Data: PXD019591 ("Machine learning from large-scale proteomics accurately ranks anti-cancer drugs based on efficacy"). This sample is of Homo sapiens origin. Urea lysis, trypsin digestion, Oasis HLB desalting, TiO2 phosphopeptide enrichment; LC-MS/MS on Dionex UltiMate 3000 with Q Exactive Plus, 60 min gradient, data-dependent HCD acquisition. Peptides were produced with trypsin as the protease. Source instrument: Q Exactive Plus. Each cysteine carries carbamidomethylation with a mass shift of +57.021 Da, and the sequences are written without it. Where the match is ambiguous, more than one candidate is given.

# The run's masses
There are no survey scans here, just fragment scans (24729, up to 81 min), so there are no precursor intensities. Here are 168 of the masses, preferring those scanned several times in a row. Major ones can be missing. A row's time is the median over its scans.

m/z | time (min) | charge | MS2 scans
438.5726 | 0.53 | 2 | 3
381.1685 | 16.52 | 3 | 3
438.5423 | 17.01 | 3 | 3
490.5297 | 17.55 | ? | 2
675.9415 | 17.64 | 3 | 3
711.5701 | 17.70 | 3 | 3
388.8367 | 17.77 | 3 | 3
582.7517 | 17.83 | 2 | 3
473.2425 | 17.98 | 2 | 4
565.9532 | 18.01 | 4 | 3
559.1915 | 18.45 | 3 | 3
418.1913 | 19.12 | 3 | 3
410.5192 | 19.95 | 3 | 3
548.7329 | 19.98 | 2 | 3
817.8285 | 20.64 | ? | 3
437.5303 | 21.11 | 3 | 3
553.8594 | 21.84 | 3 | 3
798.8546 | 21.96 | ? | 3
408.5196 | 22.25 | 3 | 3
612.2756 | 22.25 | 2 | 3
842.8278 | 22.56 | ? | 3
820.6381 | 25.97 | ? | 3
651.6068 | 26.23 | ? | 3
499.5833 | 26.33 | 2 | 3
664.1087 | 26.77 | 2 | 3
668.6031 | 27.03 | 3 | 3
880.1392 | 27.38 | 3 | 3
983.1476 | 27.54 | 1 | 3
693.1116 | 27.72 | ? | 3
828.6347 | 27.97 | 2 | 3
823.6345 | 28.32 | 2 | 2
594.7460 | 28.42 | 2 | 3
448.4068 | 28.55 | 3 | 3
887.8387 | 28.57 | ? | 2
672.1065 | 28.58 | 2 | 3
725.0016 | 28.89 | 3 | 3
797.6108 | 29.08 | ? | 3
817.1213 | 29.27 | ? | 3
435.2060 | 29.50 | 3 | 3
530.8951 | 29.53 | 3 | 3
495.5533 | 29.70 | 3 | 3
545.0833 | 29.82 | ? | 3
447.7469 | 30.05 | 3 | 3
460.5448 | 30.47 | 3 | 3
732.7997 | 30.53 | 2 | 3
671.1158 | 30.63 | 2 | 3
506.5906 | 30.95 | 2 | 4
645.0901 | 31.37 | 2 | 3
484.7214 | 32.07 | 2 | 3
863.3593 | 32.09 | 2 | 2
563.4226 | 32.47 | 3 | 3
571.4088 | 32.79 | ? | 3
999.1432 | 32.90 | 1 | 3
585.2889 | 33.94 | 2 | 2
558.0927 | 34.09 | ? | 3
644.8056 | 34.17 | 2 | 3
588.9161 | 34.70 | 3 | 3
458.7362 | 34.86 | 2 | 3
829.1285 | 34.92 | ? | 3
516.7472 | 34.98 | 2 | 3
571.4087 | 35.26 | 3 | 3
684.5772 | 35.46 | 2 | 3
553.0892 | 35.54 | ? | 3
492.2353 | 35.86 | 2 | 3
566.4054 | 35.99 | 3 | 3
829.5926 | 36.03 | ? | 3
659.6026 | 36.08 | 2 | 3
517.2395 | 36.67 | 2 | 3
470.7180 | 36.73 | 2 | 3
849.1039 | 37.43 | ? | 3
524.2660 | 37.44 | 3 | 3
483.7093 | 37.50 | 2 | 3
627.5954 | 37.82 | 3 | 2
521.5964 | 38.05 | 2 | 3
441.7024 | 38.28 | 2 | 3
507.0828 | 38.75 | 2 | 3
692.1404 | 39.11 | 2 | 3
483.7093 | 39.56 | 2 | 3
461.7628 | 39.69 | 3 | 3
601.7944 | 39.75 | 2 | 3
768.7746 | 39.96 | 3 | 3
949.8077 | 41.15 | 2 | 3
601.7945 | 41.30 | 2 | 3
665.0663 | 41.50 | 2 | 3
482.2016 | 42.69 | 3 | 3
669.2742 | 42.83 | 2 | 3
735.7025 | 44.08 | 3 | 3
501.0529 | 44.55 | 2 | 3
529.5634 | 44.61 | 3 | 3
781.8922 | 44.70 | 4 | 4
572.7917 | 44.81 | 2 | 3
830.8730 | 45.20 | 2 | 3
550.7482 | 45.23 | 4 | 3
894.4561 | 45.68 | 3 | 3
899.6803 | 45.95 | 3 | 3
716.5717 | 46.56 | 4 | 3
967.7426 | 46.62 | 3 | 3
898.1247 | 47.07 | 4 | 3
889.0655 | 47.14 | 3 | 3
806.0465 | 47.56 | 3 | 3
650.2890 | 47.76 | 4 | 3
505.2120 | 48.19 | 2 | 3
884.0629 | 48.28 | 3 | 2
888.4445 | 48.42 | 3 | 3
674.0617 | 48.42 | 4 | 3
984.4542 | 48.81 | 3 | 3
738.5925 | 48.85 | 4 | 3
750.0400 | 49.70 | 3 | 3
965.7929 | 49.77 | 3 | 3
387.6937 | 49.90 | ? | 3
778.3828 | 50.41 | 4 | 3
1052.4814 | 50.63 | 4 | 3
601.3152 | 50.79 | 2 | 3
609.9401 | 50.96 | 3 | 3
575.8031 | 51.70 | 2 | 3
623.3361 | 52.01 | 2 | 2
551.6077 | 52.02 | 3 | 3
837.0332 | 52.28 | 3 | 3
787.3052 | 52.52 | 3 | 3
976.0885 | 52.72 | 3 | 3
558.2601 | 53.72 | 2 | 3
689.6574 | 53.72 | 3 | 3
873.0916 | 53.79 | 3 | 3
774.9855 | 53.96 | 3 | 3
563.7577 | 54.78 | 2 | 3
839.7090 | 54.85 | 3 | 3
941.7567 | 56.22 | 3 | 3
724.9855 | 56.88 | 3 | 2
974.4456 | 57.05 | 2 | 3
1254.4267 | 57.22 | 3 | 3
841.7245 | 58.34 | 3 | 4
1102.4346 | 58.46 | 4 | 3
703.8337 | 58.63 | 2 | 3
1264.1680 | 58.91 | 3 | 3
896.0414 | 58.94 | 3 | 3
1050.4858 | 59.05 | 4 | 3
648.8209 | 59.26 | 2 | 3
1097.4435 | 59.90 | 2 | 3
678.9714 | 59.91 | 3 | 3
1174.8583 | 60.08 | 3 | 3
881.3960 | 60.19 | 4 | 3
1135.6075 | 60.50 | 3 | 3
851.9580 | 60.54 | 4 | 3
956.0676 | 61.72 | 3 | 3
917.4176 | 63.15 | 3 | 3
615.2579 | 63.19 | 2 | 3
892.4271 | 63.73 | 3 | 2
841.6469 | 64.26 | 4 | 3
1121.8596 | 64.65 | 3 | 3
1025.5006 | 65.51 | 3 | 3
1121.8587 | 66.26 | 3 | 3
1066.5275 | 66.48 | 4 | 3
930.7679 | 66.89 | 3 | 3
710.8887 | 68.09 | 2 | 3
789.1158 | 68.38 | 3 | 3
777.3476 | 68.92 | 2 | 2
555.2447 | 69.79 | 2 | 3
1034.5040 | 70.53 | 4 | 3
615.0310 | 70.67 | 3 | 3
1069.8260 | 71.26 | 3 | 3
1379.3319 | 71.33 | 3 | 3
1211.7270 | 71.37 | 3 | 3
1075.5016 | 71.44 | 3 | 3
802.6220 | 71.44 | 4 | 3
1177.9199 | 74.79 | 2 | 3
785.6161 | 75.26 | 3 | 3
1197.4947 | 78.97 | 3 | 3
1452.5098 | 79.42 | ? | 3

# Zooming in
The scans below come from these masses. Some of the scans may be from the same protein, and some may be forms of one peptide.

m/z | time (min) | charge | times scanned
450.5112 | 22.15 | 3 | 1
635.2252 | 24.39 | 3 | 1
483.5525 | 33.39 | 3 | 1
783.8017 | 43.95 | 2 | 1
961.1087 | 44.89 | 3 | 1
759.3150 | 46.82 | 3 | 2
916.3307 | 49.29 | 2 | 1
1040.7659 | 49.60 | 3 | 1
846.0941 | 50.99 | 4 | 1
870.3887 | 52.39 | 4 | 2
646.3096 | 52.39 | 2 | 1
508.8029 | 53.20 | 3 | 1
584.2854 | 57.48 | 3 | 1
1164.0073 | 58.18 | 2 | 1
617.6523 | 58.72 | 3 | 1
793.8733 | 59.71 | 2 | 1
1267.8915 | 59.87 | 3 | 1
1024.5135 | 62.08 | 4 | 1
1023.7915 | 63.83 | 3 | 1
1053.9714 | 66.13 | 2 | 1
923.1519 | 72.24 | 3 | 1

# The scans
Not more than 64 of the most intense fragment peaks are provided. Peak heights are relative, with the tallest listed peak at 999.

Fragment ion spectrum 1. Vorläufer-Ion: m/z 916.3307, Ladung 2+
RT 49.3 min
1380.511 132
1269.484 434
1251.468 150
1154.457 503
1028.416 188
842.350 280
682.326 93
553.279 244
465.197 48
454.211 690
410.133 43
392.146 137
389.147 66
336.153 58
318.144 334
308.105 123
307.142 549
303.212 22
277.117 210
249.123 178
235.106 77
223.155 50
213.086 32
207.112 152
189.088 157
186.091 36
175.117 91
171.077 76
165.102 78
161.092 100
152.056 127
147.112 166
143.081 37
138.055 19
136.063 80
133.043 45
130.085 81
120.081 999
Ion assignments: 147.112 -> y1+ +K | 307.142 -> y2+ +C | 454.211 -> y3+ +F | 553.279 -> y4+ +V | 682.326 -> y5+ +E | 842.350 -> y6+ +C | 1028.416 -> y8+ +GE | 189.088 -> b2+ +TS | 336.153 -> b3+ +F | 465.197 -> b4+ +E | 130.085 -> y1-NH3+ | 1154.457 -> y10-H3PO4+ | 1269.484 -> y11-H3PO4+ | 171.077 -> b2-H2O+ | 318.144 -> b3-H2O+ | 161.092 -> a2+ | 207.112 -> int SF-CO | 235.106 -> int SF | 249.123 -> int FE-CO | 277.117 -> int FE | 308.105 -> int FC | 389.147 -> int CEV | 392.146 -> int FED | 120.081 -> imm F | 133.043 -> imm C(cam)
Assignment: TSFEDGS[+79.9663]GECEVFCK (confident, 99%)
From: Heat shock 70 kDa protein 4L (HSPA4L, O95757)

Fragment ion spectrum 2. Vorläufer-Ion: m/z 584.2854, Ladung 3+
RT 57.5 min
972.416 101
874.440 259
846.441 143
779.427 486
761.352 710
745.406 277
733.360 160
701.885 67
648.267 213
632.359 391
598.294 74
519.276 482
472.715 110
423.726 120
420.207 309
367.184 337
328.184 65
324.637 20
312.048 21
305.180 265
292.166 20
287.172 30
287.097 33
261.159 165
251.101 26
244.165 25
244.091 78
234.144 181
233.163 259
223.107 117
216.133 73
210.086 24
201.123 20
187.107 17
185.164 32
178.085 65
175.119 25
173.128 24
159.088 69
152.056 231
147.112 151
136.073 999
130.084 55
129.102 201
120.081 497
Ion assignments: 147.112 -> y1+ +K | 234.144 -> y2+ +S | 305.180 -> y3+ +A | 420.207 -> y4+ +D | 519.276 -> y5+ +V | 632.359 -> y6+ +L | 779.427 -> y7+ +F | 251.101 -> b2+ +YS | 972.416 -> b8+ | 129.102 -> y1-H2O+ | 130.084 -> y1-NH3+ | 216.133 -> y2-H2O+ | 287.172 -> y3-H2O+ | 701.885 -> y13-H3PO4++ | 745.406 -> y14-H3PO4++ | 648.267 -> b6-H3PO4+ | 324.637 -> b6-H3PO4++ | 761.352 -> b7-H3PO4+ | 874.440 -> b8-H3PO4+ | 223.107 -> a2+ | 233.163 -> int IF-CO | 261.159 -> int IF | 328.184 -> int LVD | 120.081 -> imm F
Assignment: YSGRDS[+79.9663]LIFLVDASK (confident, 99%)
From: X-ray repair cross-complementing protein 6 (XRCC6, P12956)

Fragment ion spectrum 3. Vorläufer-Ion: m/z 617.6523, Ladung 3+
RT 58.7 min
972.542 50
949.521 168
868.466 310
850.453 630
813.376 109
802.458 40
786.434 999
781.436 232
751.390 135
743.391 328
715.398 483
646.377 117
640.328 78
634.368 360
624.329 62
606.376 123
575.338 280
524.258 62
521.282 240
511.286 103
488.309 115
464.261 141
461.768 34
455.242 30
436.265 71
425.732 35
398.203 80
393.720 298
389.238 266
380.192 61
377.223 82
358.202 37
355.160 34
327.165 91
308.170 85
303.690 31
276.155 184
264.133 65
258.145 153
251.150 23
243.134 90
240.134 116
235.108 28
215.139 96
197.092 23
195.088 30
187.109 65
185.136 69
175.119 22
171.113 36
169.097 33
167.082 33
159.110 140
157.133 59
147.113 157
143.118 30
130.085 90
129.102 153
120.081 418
Ion assignments: 147.113 -> y1+ +K | 276.155 -> y2+ +E | 389.238 -> y3+ +I | 488.309 -> y4+ +V | 575.338 -> y5+ +S | 646.377 -> y6+ +A | 813.376 -> y7+ +S[+79.9663] | 464.261 -> b4+ | 521.282 -> b5+ +G | 634.368 -> b6+ +I | 781.436 -> b7+ +F | 868.466 -> b8+ +S | 129.102 -> y1-H2O+ | 130.085 -> y1-NH3+ | 258.145 -> y2-H2O+ | 715.398 -> y7-H3PO4+ | 358.202 -> y7-H3PO4++ | 786.434 -> y8-H3PO4+ | 393.720 -> y8-H3PO4++ | 972.542 -> y10-H3PO4+ | 197.092 -> b2-NH3+ | 850.453 -> b8-H2O+ | 425.732 -> b8-H2O++ | 949.521 -> b9-H2O+ | 436.265 -> a4+ | 606.376 -> a6+ | 143.118 -> int GI-CO | 169.097 -> int SV-H2O | 171.113 -> int GI | 187.109 -> int SV | 195.088 -> int HG | 215.139 -> int IE-CO | 235.108 -> int FS | 243.134 -> int IE | 251.150 -> int IH | 308.170 -> int IHG | 455.242 -> int HGIF | 120.081 -> imm F
Assignment: VNIHGIFSVAS[+79.9663]ASVIEK (confident, 99%)
From: Heat shock 70 kDa protein 4L (HSPA4L, O95757)

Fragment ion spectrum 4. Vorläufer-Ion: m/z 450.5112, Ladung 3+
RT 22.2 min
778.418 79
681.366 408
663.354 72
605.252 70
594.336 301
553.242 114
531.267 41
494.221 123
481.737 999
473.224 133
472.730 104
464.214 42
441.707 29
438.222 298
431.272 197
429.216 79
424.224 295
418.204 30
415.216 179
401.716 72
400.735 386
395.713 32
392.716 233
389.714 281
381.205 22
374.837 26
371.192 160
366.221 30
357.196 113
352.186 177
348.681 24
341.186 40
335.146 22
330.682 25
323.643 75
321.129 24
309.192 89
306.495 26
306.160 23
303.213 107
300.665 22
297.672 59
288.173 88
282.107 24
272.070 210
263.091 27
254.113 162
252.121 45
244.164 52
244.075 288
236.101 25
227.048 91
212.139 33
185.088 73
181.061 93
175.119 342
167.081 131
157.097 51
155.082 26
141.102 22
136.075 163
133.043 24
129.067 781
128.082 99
Ion assignments: 175.119 -> y1+ +R | 303.213 -> y2+ +K | 431.272 -> y3+ +Q | 594.336 -> y4+ +Y | 297.672 -> y4++ | 681.366 -> y5+ +S | 341.186 -> y5++ | 778.418 -> y6+ +P | 389.714 -> y6++ | 663.354 -> y5-H2O+ | 381.205 -> y6-NH3++ | 424.224 -> y7-H3PO4++ | 464.214 -> y7-H2O++ | 481.737 -> y8-H3PO4++ | 272.070 -> b2-H2O+ | 133.043 -> imm C(cam) | 136.075 -> imm Y
Assignment: ECDS[+79.9663]PSYQKR (confident, 99%)
From: Cancer/testis antigen family 45 member A10 (CT45A10, P0DMU9) (or a close relative)

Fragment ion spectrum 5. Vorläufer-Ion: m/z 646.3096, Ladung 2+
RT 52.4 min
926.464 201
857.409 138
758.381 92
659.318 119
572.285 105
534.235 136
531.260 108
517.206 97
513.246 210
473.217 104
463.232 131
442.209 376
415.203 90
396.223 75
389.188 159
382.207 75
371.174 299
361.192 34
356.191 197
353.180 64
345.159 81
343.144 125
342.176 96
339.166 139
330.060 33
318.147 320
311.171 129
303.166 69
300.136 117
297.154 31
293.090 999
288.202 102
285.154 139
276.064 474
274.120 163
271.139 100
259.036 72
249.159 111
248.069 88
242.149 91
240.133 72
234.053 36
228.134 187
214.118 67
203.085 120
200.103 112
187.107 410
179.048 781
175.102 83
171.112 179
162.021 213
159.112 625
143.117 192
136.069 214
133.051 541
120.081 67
Ion assignments: 179.048 -> y1+ +C | 293.090 -> y2+ +N | 534.235 -> y5+ +AGL | 187.107 -> b2+ +SV | 318.147 -> b3+ +M | 389.188 -> b4+ +A | 531.260 -> b6+ +AA | 659.318 -> b7+ +Q | 758.381 -> b8+ +V | 276.064 -> y2-NH3+ | 517.206 -> y5-NH3+ | 300.136 -> b3-H2O+ | 371.174 -> b4-H2O+ | 442.209 -> b5-H2O+ | 513.246 -> b6-H2O+ | 159.112 -> a2+ | 361.192 -> a4+ | 143.117 -> int VA-CO | 171.112 -> int VA | 200.103 -> int AQ | 203.085 -> int MA | 214.118 -> int AAA | 228.134 -> int QV | 242.149 -> int AGL | 271.139 -> int AAQ | 274.120 -> int MAA | 285.154 -> int GLN | 342.176 -> int AAAQ | 345.159 -> int MAAA | 356.191 -> int QVAG
Assignment: SVMAAAQVAGLNC (confident, 99%)
From: Heat shock 70 kDa protein 4L (HSPA4L, O95757)

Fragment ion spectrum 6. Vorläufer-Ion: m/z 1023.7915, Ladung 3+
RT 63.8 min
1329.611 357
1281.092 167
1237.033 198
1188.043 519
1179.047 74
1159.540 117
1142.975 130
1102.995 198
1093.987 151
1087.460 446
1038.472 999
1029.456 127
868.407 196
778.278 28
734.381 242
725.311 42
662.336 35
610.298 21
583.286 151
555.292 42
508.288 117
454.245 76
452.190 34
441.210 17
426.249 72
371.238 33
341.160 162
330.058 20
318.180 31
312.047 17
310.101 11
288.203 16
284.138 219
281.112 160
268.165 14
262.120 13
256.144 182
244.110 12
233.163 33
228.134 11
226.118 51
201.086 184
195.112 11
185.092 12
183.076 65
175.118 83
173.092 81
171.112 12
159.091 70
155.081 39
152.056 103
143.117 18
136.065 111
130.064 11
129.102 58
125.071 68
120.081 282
Ion assignments: 175.118 -> y1+ +R | 288.203 -> y2+ +L | 508.288 -> y4+ +GY | 734.381 -> y6+ +PE | 1087.460 -> y18++ | 1237.033 -> y21++ +GLE | 201.086 -> b2+ +EA | 610.298 -> y10-H3PO4++ | 868.407 -> y15-H3PO4++ | 1038.472 -> y18-H3PO4++ | 1102.995 -> y19-H3PO4++ | 1142.975 -> y19-H2O++ | 1159.540 -> y20-H3PO4++ | 1188.043 -> y21-H3PO4++ | 1281.092 -> y22-H3PO4++ | 1329.611 -> y23-H3PO4++ | 183.076 -> b2-H2O+ | 173.092 -> a2+ | 143.117 -> int GL-CO | 171.112 -> int GL | 226.118 -> int PQ | 228.134 -> int VQ | 244.110 -> int WG | 256.144 -> int PW-CO | 284.138 -> int PW | 341.160 -> int PWG | 454.245 -> int LPWG | 583.286 -> int PWGLE | 159.091 -> imm W
Assignment: EALPWGLEPQDVQSSDEMRS[+79.9663]PEGYLR (fairly confident, 95%)
From: Zinc finger protein 768 (ZNF768, Q9H5H4)

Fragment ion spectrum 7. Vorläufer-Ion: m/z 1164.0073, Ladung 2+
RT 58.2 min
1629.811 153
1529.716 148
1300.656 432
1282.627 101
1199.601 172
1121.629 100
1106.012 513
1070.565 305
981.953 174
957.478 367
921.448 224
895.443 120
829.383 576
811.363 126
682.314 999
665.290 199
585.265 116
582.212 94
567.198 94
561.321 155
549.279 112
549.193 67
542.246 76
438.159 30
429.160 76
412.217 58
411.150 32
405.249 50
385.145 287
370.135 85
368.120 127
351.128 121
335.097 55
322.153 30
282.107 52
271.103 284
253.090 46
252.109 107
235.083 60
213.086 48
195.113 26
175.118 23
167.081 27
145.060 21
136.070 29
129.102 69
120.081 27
Ion assignments: 271.103 -> y2+ +HD | 385.145 -> y3+ +N | 585.265 -> y5+ +SI | 682.314 -> y6+ +P | 829.383 -> y7+ +F | 957.478 -> y8+ +K | 1070.565 -> y9+ +L | 1199.601 -> y10+ +E | 1300.656 -> y11+ +T | 1629.811 -> y14+ +SEI | 921.448 -> y16++ +PD | 145.060 -> b2+ +SG | 253.090 -> y2-H2O+ | 368.120 -> y3-NH3+ | 665.290 -> y6-NH3+ | 213.086 -> int PD | 252.109 -> int NH | 412.217 -> int PSIN | 429.160 -> int PDSE | 542.246 -> int PDSEI | 549.279 -> int PSINH | 120.081 -> imm F
Assignment: SGSSS[+79.9663]PDSEITELKFPSINHD (tentative, 55%); SGSS[+79.9663]SPDSEITELKFPSINHD (doubtful, 25%); SGS[+79.9663]SSPDSEITELKFPSINHD (doubtful, 15%)
From: CTP synthase 1 (CTPS1, P17812)

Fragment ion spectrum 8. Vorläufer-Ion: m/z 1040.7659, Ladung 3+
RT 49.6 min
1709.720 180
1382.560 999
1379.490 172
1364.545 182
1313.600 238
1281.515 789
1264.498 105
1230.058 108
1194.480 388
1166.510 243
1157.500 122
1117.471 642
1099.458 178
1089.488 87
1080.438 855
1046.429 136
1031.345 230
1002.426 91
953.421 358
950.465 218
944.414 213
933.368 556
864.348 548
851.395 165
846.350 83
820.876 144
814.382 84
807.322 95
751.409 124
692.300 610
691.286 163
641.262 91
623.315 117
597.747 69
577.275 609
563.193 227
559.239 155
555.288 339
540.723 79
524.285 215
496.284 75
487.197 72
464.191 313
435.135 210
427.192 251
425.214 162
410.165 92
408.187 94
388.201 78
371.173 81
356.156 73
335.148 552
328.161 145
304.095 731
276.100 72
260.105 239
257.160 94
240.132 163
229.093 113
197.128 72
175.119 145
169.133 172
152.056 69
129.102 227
Ion assignments: 175.119 -> y1+ +R | 335.148 -> y2+ +C | 464.191 -> y3+ +E | 577.275 -> y4+ +L | 692.300 -> y5+ +D | 807.322 -> y6+ +D | 864.348 -> y7+ +G | 1031.345 -> y8+ +S[+79.9663] | 1379.490 -> y11+ +SNF | 1002.426 -> y28+++ | 304.095 -> b3+ +DGM | 435.135 -> b4+ +M | 563.193 -> b5+ +Q | 691.286 -> b6+ +K | 1046.429 -> b10+ | 1117.471 -> b11+ +A | 559.239 -> b11++ | 1313.600 -> b13+ +PV | 820.876 -> b17++ | 933.368 -> y8-H3PO4+ | 1080.438 -> y9-H3PO4+ | 540.723 -> y9-H3PO4++ | 1194.480 -> y10-H3PO4+ | 597.747 -> y10-H3PO4++ | 1281.515 -> y11-H3PO4+ | 641.262 -> y11-H3PO4++ | 1382.560 -> y12-H3PO4+ | 1709.720 -> y16-H3PO4+ | 953.421 -> y18-H3PO4++ | 1166.510 -> y23-H3PO4++ | 1099.458 -> b11-H2O+ | 276.100 -> a3+ | 169.133 -> int PV-CO | 197.128 -> int PV | 229.093 -> int GGN | 257.160 -> int QK | 260.105 -> int MQ | 328.161 -> int VGGN | 356.156 -> int PGSN | 388.201 -> int MQK | 425.214 -> int PVGGN | 427.192 -> int PGSNA
Assignment: DGMMQKPGSNAPVGGNVTSNFS[+79.9663]GDDLECR (confident, 99%)
From: Cancer/testis antigen family 45 member A10 (CT45A10, P0DMU9)

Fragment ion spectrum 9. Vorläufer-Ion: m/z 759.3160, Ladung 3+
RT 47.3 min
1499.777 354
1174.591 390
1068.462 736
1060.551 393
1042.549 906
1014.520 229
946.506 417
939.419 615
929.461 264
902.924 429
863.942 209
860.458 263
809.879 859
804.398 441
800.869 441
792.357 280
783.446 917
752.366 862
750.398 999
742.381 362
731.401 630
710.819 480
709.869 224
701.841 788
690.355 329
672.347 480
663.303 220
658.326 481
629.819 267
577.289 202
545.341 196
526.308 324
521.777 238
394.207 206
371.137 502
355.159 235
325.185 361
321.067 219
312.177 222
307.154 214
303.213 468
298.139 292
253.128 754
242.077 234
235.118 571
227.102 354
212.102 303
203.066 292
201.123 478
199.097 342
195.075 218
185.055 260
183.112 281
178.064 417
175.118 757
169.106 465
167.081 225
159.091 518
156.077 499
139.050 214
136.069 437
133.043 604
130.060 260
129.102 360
Ion assignments: 175.118 -> y1+ +R | 303.213 -> y2+ +K | 545.341 -> y4+ +LE | 731.401 -> y6+ +GE | 203.066 -> b2+ +DS | 929.461 -> y8-H3PO4+ | 1042.549 -> y9-H3PO4+ | 521.777 -> y9-H3PO4++ | 629.819 -> y11-H3PO4++ | 658.326 -> y12-H3PO4++ | 701.841 -> y13-H3PO4++ | 752.366 -> y14-H3PO4++ | 809.879 -> y15-H3PO4++ | 902.924 -> y16-H3PO4++ | 185.055 -> b2-H2O+ | 242.077 -> b3-H2O+ | 159.091 -> imm W
Assignment: DSGNWDTSGSELS[+79.9663]EGELEKR (confident, 99%)
From: Pre-mRNA-processing factor 40 homolog A (PRPF40A, O75400)

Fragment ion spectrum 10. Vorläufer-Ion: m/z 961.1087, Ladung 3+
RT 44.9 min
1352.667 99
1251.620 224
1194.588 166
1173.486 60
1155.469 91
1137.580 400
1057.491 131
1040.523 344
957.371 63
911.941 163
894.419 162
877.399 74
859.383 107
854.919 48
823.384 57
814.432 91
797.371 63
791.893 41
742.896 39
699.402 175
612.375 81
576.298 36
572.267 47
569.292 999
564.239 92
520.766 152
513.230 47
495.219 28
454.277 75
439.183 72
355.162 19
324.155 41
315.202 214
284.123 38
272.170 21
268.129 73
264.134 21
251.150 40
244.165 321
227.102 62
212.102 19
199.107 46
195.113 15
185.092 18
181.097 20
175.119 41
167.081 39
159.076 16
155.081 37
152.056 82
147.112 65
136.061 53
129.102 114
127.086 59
Ion assignments: 147.112 -> y1+ +K | 244.165 -> y2+ +P | 315.202 -> y3+ +A | 612.375 -> y6+ +PTV | 699.402 -> y7+ +S | 814.432 -> y8+ +D | 1040.523 -> y10+ +PE | 520.766 -> y10++ | 1137.580 -> y11+ +P | 569.292 -> y11++ | 1194.588 -> y12+ +G | 1251.620 -> y13+ +G | 1352.667 -> y14+ +T | 854.919 -> y18++ | 355.162 -> b4+ | 513.230 -> b6+ +GT | 1173.486 -> b12+ | 129.102 -> y1-H2O+ | 495.219 -> b6-H2O+ | 877.399 -> b10-H3PO4+ | 957.371 -> b10-H2O+ | 1155.469 -> b12-H2O+ | 127.086 -> int GP-CO | 155.081 -> int GP | 159.076 -> int GT | 167.081 -> int PS-H2O | 181.097 -> int PT-H2O | 185.092 -> int PS | 195.113 -> int PP | 199.107 -> int PT | 212.102 -> int GGP | 227.102 -> int PE | 284.123 -> int GPE | 324.155 -> int PPE | 439.183 -> int PPED
Assignment: AGPEGTS[+79.9663]PPTPTPSTATGGPPEDSPTVAPK (leaning, 80%); AGPEGTSPPT[+79.9663]PTPSTATGGPPEDSPTVAPK (doubtful, 15%)
From: Histone-lysine N-methyltransferase 2B (KMT2B, Q9UMN6)

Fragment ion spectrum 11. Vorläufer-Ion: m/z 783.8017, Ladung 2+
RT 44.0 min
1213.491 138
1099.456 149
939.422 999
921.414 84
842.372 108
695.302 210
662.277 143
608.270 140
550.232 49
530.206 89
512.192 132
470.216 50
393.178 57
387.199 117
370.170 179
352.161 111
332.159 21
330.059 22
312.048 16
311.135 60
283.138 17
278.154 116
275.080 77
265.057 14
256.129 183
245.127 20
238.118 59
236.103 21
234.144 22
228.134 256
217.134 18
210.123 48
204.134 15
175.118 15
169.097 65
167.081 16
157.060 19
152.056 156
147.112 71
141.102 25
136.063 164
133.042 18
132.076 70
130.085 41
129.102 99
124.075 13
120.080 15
Ion assignments: 147.112 -> y1+ +K | 278.154 -> y2+ +M | 393.178 -> y3+ +D | 608.270 -> y5+ +SQ | 695.302 -> y6+ +S | 842.372 -> y7+ +F | 939.422 -> y8+ +P | 470.216 -> y8++ | 1099.456 -> y9+ +C | 550.232 -> y9++ | 1213.491 -> y10+ +N | 129.102 -> y1-H2O+ | 130.085 -> y1-NH3+ | 921.414 -> y8-H2O+ | 157.060 -> b2-H3PO4+ | 256.129 -> b3-H3PO4+ | 370.170 -> b4-H3PO4+ | 530.206 -> b5-H3PO4+ | 217.134 -> int PF-CO | 245.127 -> int PF | 275.080 -> int NC | 332.159 -> int PFS | 662.277 -> int PFSSQD | 120.080 -> imm F | 133.042 -> imm C(cam)
Assignment: SS[+79.9663]VNCPFSSQDMK (leaning, 70%); S[+79.9663]SVNCPFSSQDMK (doubtful, 25%)
From: ATP-dependent RNA helicase A (DHX9, Q08211)

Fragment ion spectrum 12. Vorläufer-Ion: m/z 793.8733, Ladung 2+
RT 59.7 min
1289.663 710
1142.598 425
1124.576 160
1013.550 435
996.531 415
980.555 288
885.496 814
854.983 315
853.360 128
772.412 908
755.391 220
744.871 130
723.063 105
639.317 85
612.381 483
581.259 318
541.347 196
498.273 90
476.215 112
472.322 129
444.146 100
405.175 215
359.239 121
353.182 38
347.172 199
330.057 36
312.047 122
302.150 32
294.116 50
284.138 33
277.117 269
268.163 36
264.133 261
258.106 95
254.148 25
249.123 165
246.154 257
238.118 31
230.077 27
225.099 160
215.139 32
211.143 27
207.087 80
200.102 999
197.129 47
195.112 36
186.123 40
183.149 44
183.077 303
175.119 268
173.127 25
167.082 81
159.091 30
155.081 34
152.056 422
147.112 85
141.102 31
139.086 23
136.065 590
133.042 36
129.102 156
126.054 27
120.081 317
Ion assignments: 175.119 -> y1+ +R | 246.154 -> y2+ +A | 359.239 -> y3+ +L | 472.322 -> y4+ +L | 639.317 -> y5+ +S[+79.9663] | 200.102 -> b2+ +AQ | 347.172 -> b3+ +F | 476.215 -> b4+ +E | 541.347 -> y5-H3PO4+ | 612.381 -> y6-H3PO4+ | 772.412 -> y7-H3PO4+ | 853.360 -> y7-NH3+ | 885.496 -> y8-H3PO4+ | 1013.550 -> y9-H3PO4+ | 1142.598 -> y10-H3PO4+ | 1289.663 -> y11-H3PO4+ | 183.077 -> b2-NH3+ | 744.871 -> precursor-H3PO4++ | 249.123 -> int FE-CO | 258.106 -> int EQ | 277.117 -> int FE | 405.175 -> int QFE | 120.081 -> imm F | 133.042 -> imm C(cam)
Assignment: AQFEQLCAS[+79.9663]LLAR (confident, 99%)
From: Heat shock 70 kDa protein 4L (HSPA4L, O95757)

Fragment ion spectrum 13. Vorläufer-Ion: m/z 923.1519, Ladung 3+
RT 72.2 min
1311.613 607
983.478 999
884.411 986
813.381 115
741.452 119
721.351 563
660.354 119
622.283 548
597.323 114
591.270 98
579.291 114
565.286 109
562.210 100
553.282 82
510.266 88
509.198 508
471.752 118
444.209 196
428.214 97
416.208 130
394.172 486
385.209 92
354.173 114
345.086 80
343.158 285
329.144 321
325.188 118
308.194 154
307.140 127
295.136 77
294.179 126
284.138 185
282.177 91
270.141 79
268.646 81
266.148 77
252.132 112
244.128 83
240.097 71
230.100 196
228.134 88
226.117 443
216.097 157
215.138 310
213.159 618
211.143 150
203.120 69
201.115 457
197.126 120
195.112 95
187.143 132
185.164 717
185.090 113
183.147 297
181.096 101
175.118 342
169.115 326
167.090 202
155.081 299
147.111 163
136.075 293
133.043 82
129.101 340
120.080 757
Ion assignments: 147.111 -> y1+ +K | 307.140 -> y2+ +C | 394.172 -> y3+ +S | 509.198 -> y4+ +D | 622.283 -> y5+ +I | 721.351 -> y6+ +V | 884.411 -> y7+ +Y | 983.478 -> y8+ +V | 1311.613 -> y11+ +NDV | 213.159 -> b2+ +VI | 741.452 -> b7+ | 129.101 -> y1-H2O+ | 185.164 -> a2+ | 187.143 -> int IT-CO | 197.126 -> int IT-H2O | 215.138 -> int IT | 216.097 -> int TN | 228.134 -> int NI | 329.144 -> int NDV | 343.158 -> int IND | 416.208 -> int LSTN | 444.209 -> int TIND | 133.043 -> imm C(cam) | 136.075 -> imm Y
Assignment: VILSTNIAETSITINDVVYVIDSCK (fairly confident, 90%)
From: ATP-dependent RNA helicase A (DHX9, Q08211)

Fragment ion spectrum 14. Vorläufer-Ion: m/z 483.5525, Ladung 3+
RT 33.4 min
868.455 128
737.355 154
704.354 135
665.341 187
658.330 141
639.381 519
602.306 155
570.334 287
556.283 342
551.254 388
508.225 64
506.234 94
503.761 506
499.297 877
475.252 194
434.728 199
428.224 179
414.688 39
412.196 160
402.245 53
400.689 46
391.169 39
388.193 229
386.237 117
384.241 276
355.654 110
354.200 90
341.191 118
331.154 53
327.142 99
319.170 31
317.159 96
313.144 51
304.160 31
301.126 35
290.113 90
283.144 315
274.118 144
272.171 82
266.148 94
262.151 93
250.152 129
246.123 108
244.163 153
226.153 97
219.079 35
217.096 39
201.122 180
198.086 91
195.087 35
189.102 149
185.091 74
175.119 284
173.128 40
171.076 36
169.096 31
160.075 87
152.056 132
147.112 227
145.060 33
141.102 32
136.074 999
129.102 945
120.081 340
Ion assignments: nothing assigned
Assignment: unidentified

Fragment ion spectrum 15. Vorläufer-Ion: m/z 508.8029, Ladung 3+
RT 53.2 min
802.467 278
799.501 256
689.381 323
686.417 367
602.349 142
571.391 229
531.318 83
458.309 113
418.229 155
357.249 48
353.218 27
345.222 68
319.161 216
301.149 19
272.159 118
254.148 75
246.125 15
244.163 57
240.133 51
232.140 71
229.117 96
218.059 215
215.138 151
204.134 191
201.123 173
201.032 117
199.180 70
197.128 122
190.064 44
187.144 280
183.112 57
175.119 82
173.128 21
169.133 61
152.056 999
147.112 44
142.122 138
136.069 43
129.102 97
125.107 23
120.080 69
Ion assignments: nothing assigned
Assignment: no peptide assigned

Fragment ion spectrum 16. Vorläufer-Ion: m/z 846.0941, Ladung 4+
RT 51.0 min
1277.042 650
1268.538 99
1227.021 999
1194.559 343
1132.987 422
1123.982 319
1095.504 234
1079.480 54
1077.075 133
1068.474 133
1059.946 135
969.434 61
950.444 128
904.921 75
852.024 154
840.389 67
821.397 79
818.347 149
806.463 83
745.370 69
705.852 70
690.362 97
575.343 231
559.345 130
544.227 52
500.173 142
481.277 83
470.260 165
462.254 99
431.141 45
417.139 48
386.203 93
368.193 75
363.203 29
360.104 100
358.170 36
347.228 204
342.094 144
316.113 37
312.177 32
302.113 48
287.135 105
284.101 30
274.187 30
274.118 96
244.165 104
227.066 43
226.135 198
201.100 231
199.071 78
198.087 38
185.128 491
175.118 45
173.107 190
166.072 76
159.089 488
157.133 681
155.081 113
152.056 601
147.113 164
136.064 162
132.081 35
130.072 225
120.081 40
Ion assignments: 147.113 -> y1+ +K | 347.228 -> y3+ +TV | 462.254 -> y4+ +D | 575.343 -> y5+ +I | 690.362 -> y6+ +D | 821.397 -> y7+ +M | 950.444 -> y8+ +E | 1079.480 -> y9+ +E | 840.389 -> y14++ | 904.921 -> y15++ +E | 969.434 -> y16++ +E | 185.128 -> b2+ +LA | 544.227 -> b5+ +EDD | 1068.474 -> y18-H3PO4++ | 1132.987 -> y19-H3PO4++ | 1227.021 -> y21-H3PO4++ | 157.133 -> a2+ | 274.118 -> int DW-CO | 302.113 -> int DW | 316.113 -> int AED | 342.094 -> int EDD-H2O | 360.104 -> int EDD | 417.139 -> int DDW | 431.141 -> int AEDD | 159.089 -> imm W
Assignment: LAEDDWTGMES[+79.9663]EEENKKDDEEMDIDTVK (confident, 99%)
From: Snurportin-1 (SNUPN, O95149)

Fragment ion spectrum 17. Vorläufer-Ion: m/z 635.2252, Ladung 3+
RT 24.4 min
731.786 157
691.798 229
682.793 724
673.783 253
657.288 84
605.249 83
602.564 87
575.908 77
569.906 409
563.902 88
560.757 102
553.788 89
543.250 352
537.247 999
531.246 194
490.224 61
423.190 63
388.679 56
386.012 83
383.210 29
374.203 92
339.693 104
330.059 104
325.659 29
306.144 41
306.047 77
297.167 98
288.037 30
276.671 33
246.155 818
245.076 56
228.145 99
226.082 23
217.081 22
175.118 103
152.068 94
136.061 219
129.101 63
Ion assignments: 175.118 -> y1+ +R | 246.155 -> y2+ +A | 490.224 -> y4+ +ED | 605.249 -> y5+ +D | 228.145 -> b2+ +RA | 325.659 -> b5++ +S[+79.9663]VR | 297.167 -> b3-H3PO4+ | 276.671 -> b5-H3PO4++ | 388.679 -> b7-H3PO4++ | 602.564 -> precursor-H3PO4+++
Assignment: RAS[+79.9663]VRGS[+79.9663]S[+79.9663]EEDEDAR (fairly confident, 95%)
From: LEM domain-containing protein 2 (LEMD2, Q8NC56)

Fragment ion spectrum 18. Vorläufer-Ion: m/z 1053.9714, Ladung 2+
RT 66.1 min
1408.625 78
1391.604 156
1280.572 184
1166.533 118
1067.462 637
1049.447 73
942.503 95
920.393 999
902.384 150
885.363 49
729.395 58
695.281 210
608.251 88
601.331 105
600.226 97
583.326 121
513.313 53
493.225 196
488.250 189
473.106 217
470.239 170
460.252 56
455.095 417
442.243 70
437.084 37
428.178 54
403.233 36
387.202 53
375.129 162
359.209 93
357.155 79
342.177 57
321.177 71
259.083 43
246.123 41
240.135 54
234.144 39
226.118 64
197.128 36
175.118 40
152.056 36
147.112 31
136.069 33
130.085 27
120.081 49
Ion assignments: 147.112 -> y1+ +K | 234.144 -> y2+ +S | 321.177 -> y3+ +S | 493.225 -> y5+ +GD | 608.251 -> y6+ +D | 695.281 -> y7+ +S | 920.393 -> y9+ +PQ | 1067.462 -> y10+ +F | 1166.533 -> y11+ +V | 1280.572 -> y12+ +N | 1408.625 -> y13+ +Q | 130.085 -> y1-NH3+ | 902.384 -> y9-H2O+ | 1049.447 -> y10-H2O+ | 1391.604 -> y13-NH3+ | 240.135 -> b3-H3PO4+ | 387.202 -> b4-H3PO4+ | 488.250 -> b5-H3PO4+ | 601.331 -> b6-H3PO4+ | 729.395 -> b7-H3PO4+ | 942.503 -> b9-H3PO4+ | 226.118 -> int PQ | 342.177 -> int QNV | 428.178 -> int PQSD | 600.226 -> int PQSDGD | 120.081 -> imm F
Assignment: IGS[+79.9663]FTIQNVFPQSDGDSSK (leaning, 70%); IGSFT[+79.9663]IQNVFPQSDGDSSK (doubtful, 30%)
From: Heat shock 70 kDa protein 4L (HSPA4L, O95757)

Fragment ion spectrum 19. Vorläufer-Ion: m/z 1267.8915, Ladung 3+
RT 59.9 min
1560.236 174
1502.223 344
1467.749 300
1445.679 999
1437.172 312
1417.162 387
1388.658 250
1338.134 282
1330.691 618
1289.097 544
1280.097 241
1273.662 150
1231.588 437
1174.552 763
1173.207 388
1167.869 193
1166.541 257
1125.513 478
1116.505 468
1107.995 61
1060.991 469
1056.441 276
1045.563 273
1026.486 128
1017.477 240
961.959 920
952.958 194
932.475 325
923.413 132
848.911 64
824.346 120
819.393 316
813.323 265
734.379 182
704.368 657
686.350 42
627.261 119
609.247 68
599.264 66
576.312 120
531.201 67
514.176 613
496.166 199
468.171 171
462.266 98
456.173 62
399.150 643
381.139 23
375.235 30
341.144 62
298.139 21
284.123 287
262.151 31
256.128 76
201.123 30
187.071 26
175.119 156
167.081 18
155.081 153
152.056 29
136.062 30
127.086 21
Ion assignments: 175.119 -> y1+ +R | 375.235 -> y3+ +SI | 462.266 -> y4+ +S | 576.312 -> y5+ +N | 704.368 -> y6+ +Q | 819.393 -> y7+ +D | 932.475 -> y8+ +L | 1045.563 -> y9+ +L | 1273.662 -> y11+ +VE | 1330.691 -> y12+ +G | 1467.749 -> y13+ +H | 734.379 -> y13++ | 848.911 -> y15++ +ND | 961.959 -> y17++ +PE | 1026.486 -> y18++ +E | 187.071 -> b2+ +AD | 284.123 -> b3+ +P | 341.144 -> b4+ +G | 813.323 -> b8+ | 686.350 -> y6-H2O+ | 952.958 -> y17-H2O++ | 1017.477 -> y18-H2O++ | 1060.991 -> y19-H3PO4++ | 1125.513 -> y20-H3PO4++ | 1231.588 -> y22-H3PO4++ | 1289.097 -> y23-H3PO4++ | 1560.236 -> y29-H3PO4++ | 256.128 -> a3+ | 127.086 -> int PG-CO | 155.081 -> int PG | 201.123 -> int TV | 399.150 -> int DPGE | 456.173 -> int PEND | 514.176 -> int PGEDD | 627.261 -> int PGEDDL
Assignment: ADPGEDDLGGTVDIVES[+79.9663]EPENDHGVELLDQNSSIR (confident, 99%)
From: Zinc finger Y-chromosomal protein (ZFY, P08048) (or a close relative)

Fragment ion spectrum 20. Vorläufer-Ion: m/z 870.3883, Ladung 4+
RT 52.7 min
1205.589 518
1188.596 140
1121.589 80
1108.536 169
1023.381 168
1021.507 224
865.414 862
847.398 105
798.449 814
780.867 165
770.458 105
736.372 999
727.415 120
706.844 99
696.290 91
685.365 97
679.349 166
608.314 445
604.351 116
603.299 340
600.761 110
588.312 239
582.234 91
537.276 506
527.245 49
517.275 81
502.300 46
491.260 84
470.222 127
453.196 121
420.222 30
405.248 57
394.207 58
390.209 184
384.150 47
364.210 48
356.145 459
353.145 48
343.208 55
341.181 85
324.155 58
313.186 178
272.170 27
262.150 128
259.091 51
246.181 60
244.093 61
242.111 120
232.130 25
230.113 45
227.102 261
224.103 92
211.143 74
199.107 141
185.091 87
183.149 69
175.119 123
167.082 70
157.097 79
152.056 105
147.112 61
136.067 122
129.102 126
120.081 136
Ion assignments: 175.119 -> y1+ +R | 262.150 -> y2+ +S | 390.209 -> y3+ +Q | 537.276 -> y4+ +F | 608.314 -> y5+ +A | 679.349 -> y6+ +A | 736.372 -> y7+ +G | 865.414 -> y8+ +E | 1021.507 -> y10+ +GV | 1108.536 -> y11+ +S | 1205.589 -> y12+ +P | 603.299 -> y12++ | 780.867 -> y15++ +PEE | 211.143 -> b2+ +LP | 405.248 -> b4+ +PP | 502.300 -> b5+ +P | 727.415 -> b7+ +PQ | 798.449 -> b8+ +A | 1121.589 -> b11+ +PPE | 847.398 -> y8-H2O+ | 183.149 -> a2+ | 770.458 -> a8+ | 129.102 -> int GV-CO | 157.097 -> int GV | 167.082 -> int PS-H2O | 185.091 -> int PS | 199.107 -> int PE-CO | 224.103 -> int PSG-H2O | 227.102 -> int PE | 242.111 -> int PSG | 244.093 -> int EN | 259.091 -> int EE | 324.155 -> int PPE | 341.181 -> int PSGV | 356.145 -> int PEE | 394.207 -> int PPQA | 420.222 -> int PPPQ | 453.196 -> int PPEE | 470.222 -> int PSGVE | 491.260 -> int PPPQA | 517.275 -> int PPPPQ | 527.245 -> int PSGVEG | 588.312 -> int PPPPQA | 120.081 -> imm F
Assignment: LPPPPPQAPPEEENES[+79.9663]EPEEPSGVEGAAFQSR (confident, 99%)
From: Lysine-specific histone demethylase 1A (KDM1A, O60341)

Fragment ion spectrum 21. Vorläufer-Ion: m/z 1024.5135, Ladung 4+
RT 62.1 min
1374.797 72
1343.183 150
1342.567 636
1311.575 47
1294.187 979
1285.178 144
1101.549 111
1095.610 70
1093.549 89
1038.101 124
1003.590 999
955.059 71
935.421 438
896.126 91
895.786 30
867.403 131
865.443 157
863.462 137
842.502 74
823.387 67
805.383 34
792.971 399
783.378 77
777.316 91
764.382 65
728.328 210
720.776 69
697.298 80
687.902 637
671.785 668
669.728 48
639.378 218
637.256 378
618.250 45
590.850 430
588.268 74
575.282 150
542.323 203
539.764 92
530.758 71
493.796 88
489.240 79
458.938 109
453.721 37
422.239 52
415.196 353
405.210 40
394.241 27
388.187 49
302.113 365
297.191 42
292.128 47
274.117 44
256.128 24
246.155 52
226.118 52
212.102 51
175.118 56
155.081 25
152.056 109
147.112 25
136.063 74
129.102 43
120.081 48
Ion assignments: 175.118 -> y1+ +R | 246.155 -> y2+ +A | 493.796 -> y9++ | 542.323 -> y10++ +P | 590.850 -> y11++ +P | 639.378 -> y12++ +P | 1374.797 -> y13+ +P | 687.902 -> y13++ | 458.938 -> y13+++ | 792.971 -> y15++ +PL | 842.502 -> y16++ +V | 955.059 -> y18++ +PQ | 1003.590 -> y19++ +P | 1343.183 -> y25++ | 895.786 -> y25+++ | 292.128 -> b2+ +QY | 405.210 -> b3+ +L | 1038.101 -> y20-H3PO4++ | 1095.610 -> y21-H3PO4++ | 1294.187 -> y25-H3PO4++ | 274.117 -> b2-H2O+ | 388.187 -> b3-NH3+ | 588.268 -> b5-NH3+ | 805.383 -> b7-H2O+ | 212.102 -> int PN | 226.118 -> int PQ | 422.239 -> int PPQV | 120.081 -> imm F | 896.126 -> y25+++ M+1
Assignment: QYLEAFATATASGVPNGEDS[+79.9663]PPQVPLPPPPPPPPRPVAR (fairly confident, 90%)
From: Zinc finger and BTB domain-containing protein 7B (ZBTB7B, O15156)

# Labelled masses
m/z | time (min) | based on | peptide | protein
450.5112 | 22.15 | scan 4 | ECDS[+79.9663]PSYQKR | CT45A10 (or a close relative)
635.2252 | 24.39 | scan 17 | RAS[+79.9663]VRGS[+79.9663]S[+79.9663]EEDEDAR | LEMD2
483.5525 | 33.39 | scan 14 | not assigned | -
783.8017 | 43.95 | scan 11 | SS[+79.9663]VNCPFSSQDMK (site uncertain) | DHX9
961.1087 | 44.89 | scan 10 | AGPEGTS[+79.9663]PPTPTPSTATGGPPEDSPTVAPK (site uncertain) | KMT2B
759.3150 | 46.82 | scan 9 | DSGNWDTSGSELS[+79.9663]EGELEKR | PRPF40A
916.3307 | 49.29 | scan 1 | TSFEDGS[+79.9663]GECEVFCK | HSPA4L
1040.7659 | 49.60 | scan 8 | DGMMQKPGSNAPVGGNVTSNFS[+79.9663]GDDLECR | CT45A10
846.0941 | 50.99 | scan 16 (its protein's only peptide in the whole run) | LAEDDWTGMES[+79.9663]EEENKKDDEEMDIDTVK | SNUPN (rests on one peptide)
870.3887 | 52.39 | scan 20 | LPPPPPQAPPEEENES[+79.9663]EPEEPSGVEGAAFQSR | KDM1A
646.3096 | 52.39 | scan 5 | SVMAAAQVAGLNC | HSPA4L
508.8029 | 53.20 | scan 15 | not assigned | -
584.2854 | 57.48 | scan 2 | YSGRDS[+79.9663]LIFLVDASK | XRCC6
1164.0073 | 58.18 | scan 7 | SGSSS[+79.9663]PDSEITELKFPSINHD (site uncertain) | CTPS1
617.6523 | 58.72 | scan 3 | VNIHGIFSVAS[+79.9663]ASVIEK | HSPA4L
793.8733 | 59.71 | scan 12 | AQFEQLCAS[+79.9663]LLAR | HSPA4L
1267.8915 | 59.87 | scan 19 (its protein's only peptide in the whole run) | ADPGEDDLGGTVDIVES[+79.9663]EPENDHGVELLDQNSSIR | ZFY (or a close relative) (rests on one peptide)
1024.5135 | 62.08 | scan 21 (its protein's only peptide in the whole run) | QYLEAFATATASGVPNGEDS[+79.9663]PPQVPLPPPPPPPPRPVAR | ZBTB7B (rests on one peptide)
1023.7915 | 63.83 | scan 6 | EALPWGLEPQDVQSSDEMRS[+79.9663]PEGYLR | ZNF768
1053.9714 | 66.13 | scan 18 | IGS[+79.9663]FTIQNVFPQSDGDSSK (site uncertain) | HSPA4L
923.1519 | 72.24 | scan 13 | VILSTNIAETSITINDVVYVIDSCK | DHX9

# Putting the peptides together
- Scans 1, 3, 5, 12 and 18: 5 peptides of Heat shock 70 kDa protein 4L (HSPA4L, O95757). These scans cover residues 155-167, 304-316, 408-422, 459-477 and 484-500 of its 839 residues.
- Scans 4 and 8: 2 peptides of Cancer/testis antigen family 45 member A10 (CT45A10, P0DMU9). These scans cover residues 21-30 and 82-110 of its 189 residues. 1 of the peptides could also come from a close relative.
- Scans 11 and 13: 2 peptides of ATP-dependent RNA helicase A (DHX9, Q08211). These scans cover residues 709-733 and 1025-1037 of its 1270 residues.